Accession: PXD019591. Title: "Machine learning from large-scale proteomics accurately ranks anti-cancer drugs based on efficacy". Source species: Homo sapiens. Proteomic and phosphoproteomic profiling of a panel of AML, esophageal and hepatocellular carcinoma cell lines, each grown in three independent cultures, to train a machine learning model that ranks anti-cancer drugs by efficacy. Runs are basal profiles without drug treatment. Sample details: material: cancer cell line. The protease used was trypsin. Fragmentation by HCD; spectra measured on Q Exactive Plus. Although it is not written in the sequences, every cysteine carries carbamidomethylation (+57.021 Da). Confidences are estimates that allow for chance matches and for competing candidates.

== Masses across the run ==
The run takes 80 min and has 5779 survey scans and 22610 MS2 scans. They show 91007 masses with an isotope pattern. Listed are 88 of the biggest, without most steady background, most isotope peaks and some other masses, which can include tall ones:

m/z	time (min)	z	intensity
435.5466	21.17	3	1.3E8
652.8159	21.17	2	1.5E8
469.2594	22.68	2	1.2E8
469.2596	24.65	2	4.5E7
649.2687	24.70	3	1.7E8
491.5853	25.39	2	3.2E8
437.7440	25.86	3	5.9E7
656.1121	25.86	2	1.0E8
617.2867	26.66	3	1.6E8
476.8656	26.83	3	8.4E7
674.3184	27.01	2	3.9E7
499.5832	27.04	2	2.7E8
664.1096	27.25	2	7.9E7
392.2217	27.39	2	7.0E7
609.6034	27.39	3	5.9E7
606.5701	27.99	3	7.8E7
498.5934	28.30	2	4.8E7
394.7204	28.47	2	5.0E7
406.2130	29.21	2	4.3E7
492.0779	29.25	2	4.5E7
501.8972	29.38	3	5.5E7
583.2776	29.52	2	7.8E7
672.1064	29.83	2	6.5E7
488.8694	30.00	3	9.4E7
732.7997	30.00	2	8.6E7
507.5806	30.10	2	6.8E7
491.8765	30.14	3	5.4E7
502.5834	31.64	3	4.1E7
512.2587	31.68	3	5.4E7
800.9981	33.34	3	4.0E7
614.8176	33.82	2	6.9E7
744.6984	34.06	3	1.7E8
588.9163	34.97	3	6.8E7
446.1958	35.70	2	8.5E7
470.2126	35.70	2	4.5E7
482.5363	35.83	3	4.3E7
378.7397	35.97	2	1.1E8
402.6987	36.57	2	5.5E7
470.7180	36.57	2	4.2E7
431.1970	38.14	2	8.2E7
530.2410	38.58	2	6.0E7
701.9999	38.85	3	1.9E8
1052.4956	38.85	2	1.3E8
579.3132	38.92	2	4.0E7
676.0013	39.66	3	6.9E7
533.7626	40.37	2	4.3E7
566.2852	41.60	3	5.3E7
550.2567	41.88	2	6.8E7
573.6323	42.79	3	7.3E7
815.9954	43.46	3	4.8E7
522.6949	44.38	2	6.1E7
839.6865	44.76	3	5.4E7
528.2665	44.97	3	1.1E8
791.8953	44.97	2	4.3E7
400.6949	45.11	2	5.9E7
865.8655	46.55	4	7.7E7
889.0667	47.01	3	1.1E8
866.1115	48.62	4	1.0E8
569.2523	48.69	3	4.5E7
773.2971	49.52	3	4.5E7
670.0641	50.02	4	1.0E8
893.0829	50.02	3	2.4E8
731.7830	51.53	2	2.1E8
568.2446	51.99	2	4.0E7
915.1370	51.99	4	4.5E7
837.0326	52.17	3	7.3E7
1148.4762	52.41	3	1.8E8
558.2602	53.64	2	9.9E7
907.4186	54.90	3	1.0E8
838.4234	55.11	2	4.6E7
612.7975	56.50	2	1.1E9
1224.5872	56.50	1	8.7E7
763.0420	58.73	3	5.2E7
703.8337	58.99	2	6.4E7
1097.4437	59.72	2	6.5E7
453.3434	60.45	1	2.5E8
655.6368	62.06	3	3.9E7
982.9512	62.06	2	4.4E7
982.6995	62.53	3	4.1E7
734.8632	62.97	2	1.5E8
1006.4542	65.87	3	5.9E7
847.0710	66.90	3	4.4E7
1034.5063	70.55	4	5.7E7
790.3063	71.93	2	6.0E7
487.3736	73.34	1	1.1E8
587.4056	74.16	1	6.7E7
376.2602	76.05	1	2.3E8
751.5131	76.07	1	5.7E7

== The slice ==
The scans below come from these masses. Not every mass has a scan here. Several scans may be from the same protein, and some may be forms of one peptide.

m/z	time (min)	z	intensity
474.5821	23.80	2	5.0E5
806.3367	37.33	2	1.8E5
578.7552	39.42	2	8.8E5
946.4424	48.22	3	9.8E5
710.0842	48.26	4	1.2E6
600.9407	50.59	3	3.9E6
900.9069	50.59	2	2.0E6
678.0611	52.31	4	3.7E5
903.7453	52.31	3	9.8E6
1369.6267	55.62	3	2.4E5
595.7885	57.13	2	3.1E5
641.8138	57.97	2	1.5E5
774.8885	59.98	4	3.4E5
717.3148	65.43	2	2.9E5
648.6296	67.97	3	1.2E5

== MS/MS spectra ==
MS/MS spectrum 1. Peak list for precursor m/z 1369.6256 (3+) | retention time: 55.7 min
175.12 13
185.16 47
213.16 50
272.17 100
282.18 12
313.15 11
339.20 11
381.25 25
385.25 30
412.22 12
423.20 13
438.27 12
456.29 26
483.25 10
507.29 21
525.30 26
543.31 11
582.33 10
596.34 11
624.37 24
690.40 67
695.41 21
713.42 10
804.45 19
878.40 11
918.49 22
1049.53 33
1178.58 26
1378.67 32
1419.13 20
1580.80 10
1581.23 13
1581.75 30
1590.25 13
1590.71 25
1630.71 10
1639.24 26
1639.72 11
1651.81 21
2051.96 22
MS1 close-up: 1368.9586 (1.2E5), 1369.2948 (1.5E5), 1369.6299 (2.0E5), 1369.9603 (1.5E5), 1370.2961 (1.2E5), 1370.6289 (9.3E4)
Likeliest peptide: IVVGSSVAPGNTAPS[+79.9663]PSSPTS[+79.9663]PTSDATTSLEMNNPHAIPR selected as M+2
Probability: 0.20
Other contenders: IVVGSSVAPGNTAPS[+79.9663]PSS[+79.9663]PTSPTSDATTSLEMNNPHAIPR selected as M+2, 0.15; IVVGSSVAPGNTAPSPSS[+79.9663]PTS[+79.9663]PTSDATTSLEMNNPHAIPR selected as M+2, 0.15; anything else, 0.50
Same sequence; the site is what is uncertain.
Protein: Protein numb homolog (NUMB, P49757), if the peptide is right
Fragment annotation for the leading candidate:
175.12 13 y1+
185.16 47 a2+
213.16 50 b2+
272.17 100 y2+
282.18 12 internal AIP
313.15 11 ?
339.20 11 ?
381.25 25 ?
385.25 30 y3+
412.22 12 ?
423.20 13 ?
438.27 12 b5-H2O+
456.29 26 b5+
483.25 10 ?
507.29 21 ?
525.30 26 b6-H2O+
543.31 11 b6+
582.33 10 ?
596.34 11 ?
624.37 24 b7-H2O+
690.40 67 y6+
695.41 21 b8-H2O+
713.42 10 b8+
804.45 19 y7+
878.40 11 ?
918.49 22 y8+
1049.53 33 y9+
1178.58 26 y10+
1378.67 32 y12+
1419.13 20 ?
1580.80 10 y14+
1581.23 13 ?
1581.75 30 ?
1590.25 13 ?
1590.71 25 ?
1630.71 10 ?
1639.24 26 ?
1639.72 11 y31-NH3++
1651.81 21 y15+
2051.96 22 y19+

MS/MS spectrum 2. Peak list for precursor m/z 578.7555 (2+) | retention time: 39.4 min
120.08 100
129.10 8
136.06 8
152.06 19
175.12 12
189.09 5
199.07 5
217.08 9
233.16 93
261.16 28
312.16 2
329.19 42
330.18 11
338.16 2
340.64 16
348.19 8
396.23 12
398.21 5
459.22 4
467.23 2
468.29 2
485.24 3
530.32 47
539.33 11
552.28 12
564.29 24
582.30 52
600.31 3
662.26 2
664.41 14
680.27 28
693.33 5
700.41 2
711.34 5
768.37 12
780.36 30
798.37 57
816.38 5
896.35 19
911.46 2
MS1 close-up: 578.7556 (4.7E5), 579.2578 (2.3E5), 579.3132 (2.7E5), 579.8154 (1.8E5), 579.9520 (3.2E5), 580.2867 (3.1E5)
Likeliest peptide: FLSEPSS[+79.9663]PGR
Probability: 0.95
Protein: Protein virilizer homolog (VIRMA, Q69YN4)
Fragment annotation:
120.08 100 F immonium
129.10 8 ?
136.06 8 ?
152.06 19 ?
175.12 12 y1+
189.09 5 internal SE-CO
199.07 5 internal SE-H2O
217.08 9 internal SE
233.16 93 a2+
261.16 28 b2+
312.16 2 ?
329.19 42 y3+
330.18 11 b3-H2O+
338.16 2 ?
340.64 16 y6++
348.19 8 b3+
396.23 12 ?
398.21 5 y4-H3PO4+
459.22 4 b4-H2O+
467.23 2 ?
468.29 2 ?
485.24 3 y5-H3PO4+
530.32 47 ?
539.33 11 ?
552.28 12 ?
564.29 24 ?
582.30 52 y6-H3PO4+
600.31 3 ?
662.26 2 y6-H2O+
664.41 14 ?
680.27 28 y6+
693.33 5 ?
700.41 2 ?
711.34 5 y7-H3PO4+
768.37 12 ?
780.36 30 ?
798.37 57 y8-H3PO4+
816.38 5 ?
896.35 19 y8+
911.46 2 y9-H3PO4+

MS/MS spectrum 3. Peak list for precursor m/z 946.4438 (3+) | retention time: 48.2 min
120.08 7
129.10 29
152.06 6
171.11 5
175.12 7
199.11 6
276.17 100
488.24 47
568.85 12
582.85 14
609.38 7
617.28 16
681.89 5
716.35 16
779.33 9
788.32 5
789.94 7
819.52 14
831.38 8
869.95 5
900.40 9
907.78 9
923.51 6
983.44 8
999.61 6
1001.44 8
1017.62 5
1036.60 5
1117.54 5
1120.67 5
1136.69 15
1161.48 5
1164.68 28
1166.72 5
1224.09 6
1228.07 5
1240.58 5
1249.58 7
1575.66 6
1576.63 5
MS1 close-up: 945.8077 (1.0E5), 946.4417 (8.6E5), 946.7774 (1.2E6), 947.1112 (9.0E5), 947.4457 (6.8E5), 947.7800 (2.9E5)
Likeliest peptide: KLGPGRPLPTFPTSECTS[+79.9663]DVEPDTR
Probability: 0.95
Protein: ATP-dependent RNA helicase DDX54 (DDX54, Q8TDD1)
Fragment annotation:
120.08 7 F immonium
129.10 29 ?
152.06 6 ?
171.11 5 internal LG
175.12 7 y1+
199.11 6 internal PT
276.17 100 y2+
488.24 47 y4+
568.85 12 ?
582.85 14 b11++
609.38 7 b6+
617.28 16 y5+
681.89 5 b13++
716.35 16 y6+
779.33 9 ?
788.32 5 y14-H3PO4++
789.94 7 b15++
819.52 14 b8+
831.38 8 y7+
869.95 5 b16++
900.40 9 y8-H3PO4+
907.78 9 ?
923.51 6 ?
983.44 8 ?
999.61 6 b10-H2O+
1001.44 8 y9-H3PO4+
1017.62 5 b10+
1036.60 5 ?
1117.54 5 ?
1120.67 5 ?
1136.69 15 a11+
1161.48 5 y10-H3PO4+
1164.68 28 b11+
1166.72 5 ?
1224.09 6 ?
1228.07 5 ?
1240.58 5 ?
1249.58 7 y23-H3PO4++
1575.66 6 y14-H3PO4+
1576.63 5 ?

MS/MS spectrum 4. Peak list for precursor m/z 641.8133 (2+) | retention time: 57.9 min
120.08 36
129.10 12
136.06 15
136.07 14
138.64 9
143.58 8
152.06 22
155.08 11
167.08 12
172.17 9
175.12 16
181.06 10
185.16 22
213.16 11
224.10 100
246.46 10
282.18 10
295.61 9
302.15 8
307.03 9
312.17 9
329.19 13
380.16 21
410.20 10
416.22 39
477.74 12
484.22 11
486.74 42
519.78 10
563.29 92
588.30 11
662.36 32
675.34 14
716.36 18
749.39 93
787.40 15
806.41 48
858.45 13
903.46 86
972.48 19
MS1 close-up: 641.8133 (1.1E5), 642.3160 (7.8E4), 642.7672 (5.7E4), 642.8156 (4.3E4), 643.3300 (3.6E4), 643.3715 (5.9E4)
Likeliest peptide: VLS[+79.9663]PGSVFSPGR
Probability: 0.99
Protein: Inositol-trisphosphate 3-kinase B (ITPKB, P27987)
Fragment annotation:
120.08 36 F immonium
129.10 12 ?
136.06 15 ?
136.07 14 ?
138.64 9 ?
143.58 8 ?
152.06 22 ?
155.08 11 internal PG
167.08 12 ?
172.17 9 ?
175.12 16 y1+
181.06 10 ?
185.16 22 a2+
213.16 11 b2+
224.10 100 ?
246.46 10 ?
282.18 10 b3-H3PO4+
295.61 9 ?
302.15 8 ?
307.03 9 ?
312.17 9 y3-NH3+
329.19 13 y3+
380.16 21 b3+
410.20 10 ?
416.22 39 y4+
477.74 12 ?
484.22 11 ?
486.74 42 y10-H3PO4++
519.78 10 ?
563.29 92 y5+
588.30 11 ?
662.36 32 y6+
675.34 14 ?
716.36 18 ?
749.39 93 y7+
787.40 15 ?
806.41 48 y8+
858.45 13 ?
903.46 86 y9+
972.48 19 y10-H3PO4+

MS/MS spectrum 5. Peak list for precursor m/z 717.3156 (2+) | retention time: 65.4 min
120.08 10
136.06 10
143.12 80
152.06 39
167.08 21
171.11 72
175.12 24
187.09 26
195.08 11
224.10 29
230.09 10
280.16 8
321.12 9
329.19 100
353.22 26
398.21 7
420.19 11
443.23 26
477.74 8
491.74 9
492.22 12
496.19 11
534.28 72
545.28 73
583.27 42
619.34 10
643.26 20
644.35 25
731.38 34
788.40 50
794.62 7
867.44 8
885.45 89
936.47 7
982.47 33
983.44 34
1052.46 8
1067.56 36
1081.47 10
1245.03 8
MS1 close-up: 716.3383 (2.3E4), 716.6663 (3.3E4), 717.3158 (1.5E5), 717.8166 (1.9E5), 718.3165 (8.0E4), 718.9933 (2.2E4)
Likeliest peptide: AVLS[+79.9663]PGSVFS[+79.9663]PGR
Probability: 0.99
Protein: Inositol-trisphosphate 3-kinase B (ITPKB, P27987)
Fragment annotation:
120.08 10 F immonium
136.06 10 ?
143.12 80 a2+
152.06 39 ?
167.08 21 ?
171.11 72 b2+
175.12 24 y1+
187.09 26 ?
195.08 11 ?
224.10 29 ?
230.09 10 ?
280.16 8 ?
321.12 9 ?
329.19 100 y3+
353.22 26 b4-H3PO4+
398.21 7 y4-H3PO4+
420.19 11 ?
443.23 26 y9-H3PO4++
477.74 8 ?
491.74 9 ?
492.22 12 y9++
496.19 11 y4+
534.28 72 ?
545.28 73 y5-H3PO4+
583.27 42 y11-H3PO4++
619.34 10 ?
643.26 20 y5+
644.35 25 y6-H3PO4+
731.38 34 y7-H3PO4+
788.40 50 y8-H3PO4+
794.62 7 ?
867.44 8 ?
885.45 89 y9-H3PO4+
936.47 7 ?
982.47 33 ?
983.44 34 y9+
1052.46 8 y10-H3PO4+
1067.56 36 ?
1081.47 10 ?
1245.03 8 ?

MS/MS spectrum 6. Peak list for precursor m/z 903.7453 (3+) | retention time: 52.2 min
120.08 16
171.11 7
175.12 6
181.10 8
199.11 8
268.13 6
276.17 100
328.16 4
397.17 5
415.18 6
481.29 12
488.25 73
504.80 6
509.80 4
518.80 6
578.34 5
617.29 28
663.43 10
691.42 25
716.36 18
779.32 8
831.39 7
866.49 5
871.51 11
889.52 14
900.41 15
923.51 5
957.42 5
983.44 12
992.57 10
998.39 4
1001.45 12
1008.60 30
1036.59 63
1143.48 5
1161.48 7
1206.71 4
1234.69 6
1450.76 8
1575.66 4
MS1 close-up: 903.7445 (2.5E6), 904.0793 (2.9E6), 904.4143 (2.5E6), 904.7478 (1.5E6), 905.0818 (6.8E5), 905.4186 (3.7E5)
Against scan 3, the neutral mass is about 128.10 Da lighter. Shared peaks include scan 3's y1+, y2+, y4+, y5+, y6+ and y7+. Moved by the same mass, divided by the ion's charge: that scan's b6+ to 481.29 (b5+ here), b8+ to 691.42 (b7+ here), b10+ to 889.52 (b9+ here), b11+ to 1036.59 (b10+ here), b11++ to 518.80 (b10++ here).
Likeliest peptide: LGPGRPLPTFPTSECTS[+79.9663]DVEPDTR
Probability: 0.98
Protein: ATP-dependent RNA helicase DDX54 (DDX54, Q8TDD1)
Fragment annotation:
120.08 16 F immonium
171.11 7 b2+
175.12 6 y1+
181.10 8 internal PT-H2O
199.11 8 internal PT
268.13 6 ?
276.17 100 y2+
328.16 4 ?
397.17 5 ?
415.18 6 internal PTSE
481.29 12 b5+
488.25 73 y4+
504.80 6 ?
509.80 4 b10-H2O++
518.80 6 b10++
578.34 5 b6+
617.29 28 y5+
663.43 10 a7+
691.42 25 b7+
716.36 18 y6+
779.32 8 ?
831.39 7 y7+
866.49 5 ?
871.51 11 b9-H2O+
889.52 14 b9+
900.41 15 y8-H3PO4+
923.51 5 ?
957.42 5 ?
983.44 12 ?
992.57 10 ?
998.39 4 y8+
1001.45 12 y9-H3PO4+
1008.60 30 a10+
1036.59 63 b10+
1143.48 5 ?
1161.48 7 y10-H3PO4+
1206.71 4 ?
1234.69 6 b12+
1450.76 8 b14+
1575.66 4 y14-H3PO4+

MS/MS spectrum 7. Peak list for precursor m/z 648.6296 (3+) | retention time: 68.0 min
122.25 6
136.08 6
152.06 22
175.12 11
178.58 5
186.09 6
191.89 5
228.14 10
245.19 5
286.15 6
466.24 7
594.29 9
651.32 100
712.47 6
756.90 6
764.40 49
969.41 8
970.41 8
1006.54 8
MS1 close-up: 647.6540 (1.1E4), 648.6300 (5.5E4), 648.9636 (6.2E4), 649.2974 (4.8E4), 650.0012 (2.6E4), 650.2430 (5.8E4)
Likeliest peptide: S[+79.9663]PENSTLEEILGQYQR
Probability: 0.65
Other contenders: SPENS[+79.9663]TLEEILGQYQR, 0.15; SPENST[+79.9663]LEEILGQYQR, 0.10
Same sequence; the site is what is uncertain.
Protein: Serologically defined colon cancer antigen 8 (SDCCAG8, Q86SQ7)
Fragment annotation for the leading candidate:
122.25 6 ?
136.08 6 Y immonium
152.06 22 ?
175.12 11 y1+
178.58 5 ?
186.09 6 internal GQ
191.89 5 ?
228.14 10 ?
245.19 5 ?
286.15 6 y2-NH3+
466.24 7 y3+
594.29 9 y4+
651.32 100 y5+
712.47 6 ?
756.90 6 ?
764.40 49 y6+
969.41 8 b9-H3PO4+
970.41 8 b9-H3PO4+ isotope
1006.54 8 y8+

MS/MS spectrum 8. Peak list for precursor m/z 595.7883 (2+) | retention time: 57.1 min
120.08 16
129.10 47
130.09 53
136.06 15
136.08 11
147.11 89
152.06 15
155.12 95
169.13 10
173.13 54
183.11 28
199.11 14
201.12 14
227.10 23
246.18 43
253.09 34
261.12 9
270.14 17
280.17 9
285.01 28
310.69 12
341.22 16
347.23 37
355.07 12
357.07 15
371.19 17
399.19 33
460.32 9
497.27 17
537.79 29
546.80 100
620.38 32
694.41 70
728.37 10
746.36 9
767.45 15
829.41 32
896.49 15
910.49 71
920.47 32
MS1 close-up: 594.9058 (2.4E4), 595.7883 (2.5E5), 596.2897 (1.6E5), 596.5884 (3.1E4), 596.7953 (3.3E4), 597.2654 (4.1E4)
Likeliest peptide: S[+79.9663]ISESFLTVK
Probability: 0.95
Protein: Protein phosphatase Slingshot homolog 2 (SSH2, Q76I76)
Fragment annotation:
120.08 16 F immonium
129.10 47 y1-H2O+
130.09 53 y1-NH3+
136.06 15 ?
136.08 11 ?
147.11 89 y1+
152.06 15 ?
155.12 95 ?
169.13 10 ?
173.13 54 internal IS-CO
183.11 28 b2-H3PO4+
199.11 14 ?
201.12 14 internal IS
227.10 23 ?
246.18 43 y2+
253.09 34 a2+
261.12 9 ?
270.14 17 b3-H3PO4+
280.17 9 ?
285.01 28 ?
310.69 12 ?
341.22 16 ?
347.23 37 y3+
355.07 12 ?
357.07 15 ?
371.19 17 ?
399.19 33 b4-H3PO4+
460.32 9 y4+
497.27 17 ?
537.79 29 ?
546.80 100 p-H3PO4++
620.38 32 ?
694.41 70 y6+
728.37 10 ?
746.36 9 ?
767.45 15 ?
829.41 32 ?
896.49 15 ?
910.49 71 y8+
920.47 32 ?

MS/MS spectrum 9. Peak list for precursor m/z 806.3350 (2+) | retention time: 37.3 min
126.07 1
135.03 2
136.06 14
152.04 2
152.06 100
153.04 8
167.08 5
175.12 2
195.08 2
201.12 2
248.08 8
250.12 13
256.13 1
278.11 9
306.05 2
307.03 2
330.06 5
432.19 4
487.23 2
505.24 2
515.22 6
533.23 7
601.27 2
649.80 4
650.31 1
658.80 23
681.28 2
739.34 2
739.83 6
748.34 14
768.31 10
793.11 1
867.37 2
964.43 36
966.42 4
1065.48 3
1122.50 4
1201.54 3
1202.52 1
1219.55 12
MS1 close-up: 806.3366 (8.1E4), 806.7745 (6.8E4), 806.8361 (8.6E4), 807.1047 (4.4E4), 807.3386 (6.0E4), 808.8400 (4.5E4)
Likeliest peptide: QS[+79.9663]PPGTPVSSCQMR
Probability: 0.99
Protein: Nuclear receptor subfamily 4 group A member 2 (NR4A2, P43354)
Fragment annotation:
126.07 1 ?
135.03 2 ?
136.06 14 ?
152.04 2 ?
152.06 100 ?
153.04 8 ?
167.08 5 ?
175.12 2 y1+
195.08 2 ?
201.12 2 ?
248.08 8 ?
250.12 13 ?
256.13 1 internal PGT
278.11 9 ?
306.05 2 ?
307.03 2 ?
330.06 5 ?
432.19 4 ?
487.23 2 ?
505.24 2 ?
515.22 6 ?
533.23 7 y9++
601.27 2 y11-H2O++
649.80 4 y12-H2O++
650.31 1 ?
658.80 23 y12++
681.28 2 y5+
739.34 2 ?
739.83 6 ?
748.34 14 ?
768.31 10 y6+
793.11 1 ?
867.37 2 y7+
964.43 36 y8+
966.42 4 ?
1065.48 3 y9+
1122.50 4 y10+
1201.54 3 y11-H2O+
1202.52 1 y11-NH3+
1219.55 12 y11+

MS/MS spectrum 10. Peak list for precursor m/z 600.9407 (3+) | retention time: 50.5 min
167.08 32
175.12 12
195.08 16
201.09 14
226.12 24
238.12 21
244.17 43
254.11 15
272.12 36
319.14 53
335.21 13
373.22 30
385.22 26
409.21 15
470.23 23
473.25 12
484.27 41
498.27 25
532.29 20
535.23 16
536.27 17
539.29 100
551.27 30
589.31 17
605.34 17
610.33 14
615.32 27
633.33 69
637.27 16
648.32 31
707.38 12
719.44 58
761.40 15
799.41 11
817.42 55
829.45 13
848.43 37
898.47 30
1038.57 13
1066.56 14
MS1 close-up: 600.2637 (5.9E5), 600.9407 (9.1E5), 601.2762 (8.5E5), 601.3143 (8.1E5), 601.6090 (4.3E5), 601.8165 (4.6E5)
Likeliest peptide: RIDFTPVS[+79.9663]PAPS[+79.9663]PTR
Probability: 0.98
Protein: PABIR family member 2 (PABIR2, Q7Z309)
Fragment annotation:
167.08 32 ?
175.12 12 y1+
195.08 16 ?
201.09 14 ?
226.12 24 ?
238.12 21 ?
244.17 43 ?
254.11 15 ?
272.12 36 ?
319.14 53 y5++
335.21 13 ?
373.22 30 y3+
385.22 26 b3+
409.21 15 ?
470.23 23 ?
473.25 12 ?
484.27 41 ?
498.27 25 b9-H3PO4++
532.29 20 b4+
535.23 16 ?
536.27 17 ?
539.29 100 y5-H3PO4+
551.27 30 ?
589.31 17 ?
605.34 17 a5+
610.33 14 y6-H3PO4+
615.32 27 b5-H2O+
633.33 69 b5+
637.27 16 y5+
648.32 31 ?
707.38 12 y7-H3PO4+
719.44 58 ?
761.40 15 ?
799.41 11 ?
817.42 55 ?
829.45 13 b7+
848.43 37 ?
898.47 30 b8-H3PO4+
1038.57 13 ?
1066.56 14 b10-H3PO4+

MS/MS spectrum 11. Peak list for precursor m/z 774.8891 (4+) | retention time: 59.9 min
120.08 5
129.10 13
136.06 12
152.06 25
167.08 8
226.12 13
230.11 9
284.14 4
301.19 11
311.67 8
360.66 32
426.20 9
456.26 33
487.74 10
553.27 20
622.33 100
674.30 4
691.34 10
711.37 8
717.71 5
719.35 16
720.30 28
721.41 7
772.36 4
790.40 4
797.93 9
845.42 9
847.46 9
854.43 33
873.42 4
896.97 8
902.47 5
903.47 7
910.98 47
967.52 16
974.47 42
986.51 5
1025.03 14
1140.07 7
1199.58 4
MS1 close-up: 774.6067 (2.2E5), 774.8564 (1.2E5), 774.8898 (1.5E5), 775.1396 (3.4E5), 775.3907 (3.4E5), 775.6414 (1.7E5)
Likeliest peptide: KPASMGFPGLQIGHASQLLDTQVPS[+79.9663]PPSR
Probability: 0.90
Protein: Nuclear receptor subfamily 4 group A member 2 (NR4A2, P43354)
Fragment annotation:
120.08 5 F immonium
129.10 13 ?
136.06 12 ?
152.06 25 ?
167.08 8 ?
226.12 13 ?
230.11 9 internal TQ
284.14 4 ?
301.19 11 ?
311.67 8 y6-H3PO4++
360.66 32 y6++
426.20 9 ?
456.26 33 y4+
487.74 10 ?
553.27 20 ?
622.33 100 y6-H3PO4+
674.30 4 ?
691.34 10 ?
711.37 8 b14++
717.71 5 ?
719.35 16 b7+
720.30 28 y6+
721.41 7 ?
772.36 4 ?
790.40 4 b16++
797.93 9 ?
845.42 9 b17-H2O++
847.46 9 ?
854.43 33 b17++
873.42 4 b9+
896.97 8 ?
902.47 5 ?
903.47 7 ?
910.98 47 b18++
967.52 16 b19++
974.47 42 ?
986.51 5 b10+
1025.03 14 b20++
1140.07 7 ?
1199.58 4 ?

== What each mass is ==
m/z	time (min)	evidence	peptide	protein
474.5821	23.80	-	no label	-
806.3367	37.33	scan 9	QS[+79.9663]PPGTPVSSCQMR	NR4A2
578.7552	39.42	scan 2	FLSEPSS[+79.9663]PGR	VIRMA
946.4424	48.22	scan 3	KLGPGRPLPTFPTSECTS[+79.9663]DVEPDTR	DDX54
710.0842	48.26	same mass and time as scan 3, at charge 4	KLGPGRPLPTFPTSECTS[+79.9663]DVEPDTR	DDX54
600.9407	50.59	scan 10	RIDFTPVS[+79.9663]PAPS[+79.9663]PTR	PABIR2
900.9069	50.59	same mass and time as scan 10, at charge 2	RIDFTPVS[+79.9663]PAPS[+79.9663]PTR	PABIR2
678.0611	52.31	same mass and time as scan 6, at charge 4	LGPGRPLPTFPTSECTS[+79.9663]DVEPDTR	DDX54
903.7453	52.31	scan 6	LGPGRPLPTFPTSECTS[+79.9663]DVEPDTR	DDX54
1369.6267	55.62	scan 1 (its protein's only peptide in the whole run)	IVVGSSVAPGNTAPS[+79.9663]PSSPTS[+79.9663]PTSDATTSLEMNNPHAIPR selected as M+2 (only a guess)	NUMB, if the peptide is right (rests on one peptide)
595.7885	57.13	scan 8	S[+79.9663]ISESFLTVK	SSH2
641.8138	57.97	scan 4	VLS[+79.9663]PGSVFSPGR	ITPKB
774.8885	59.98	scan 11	KPASMGFPGLQIGHASQLLDTQVPS[+79.9663]PPSR	NR4A2
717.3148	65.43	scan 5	AVLS[+79.9663]PGSVFS[+79.9663]PGR	ITPKB
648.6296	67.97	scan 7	S[+79.9663]PENSTLEEILGQYQR (site uncertain)	SDCCAG8

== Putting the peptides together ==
- Scans 3 and 6: 2 peptides of ATP-dependent RNA helicase DDX54 (DDX54, Q8TDD1). These scans cover residues 58-82 of its 881 residues.
- Scans 4 and 5: 2 peptides of Inositol-trisphosphate 3-kinase B (ITPKB, P27987). These scans cover residues 40-52 of its 946 residues.
- Scans 9 and 11: 2 peptides of Nuclear receptor subfamily 4 group A member 2 (NR4A2, P43354). These scans cover residues 180-193 and 226-254 of its 598 residues.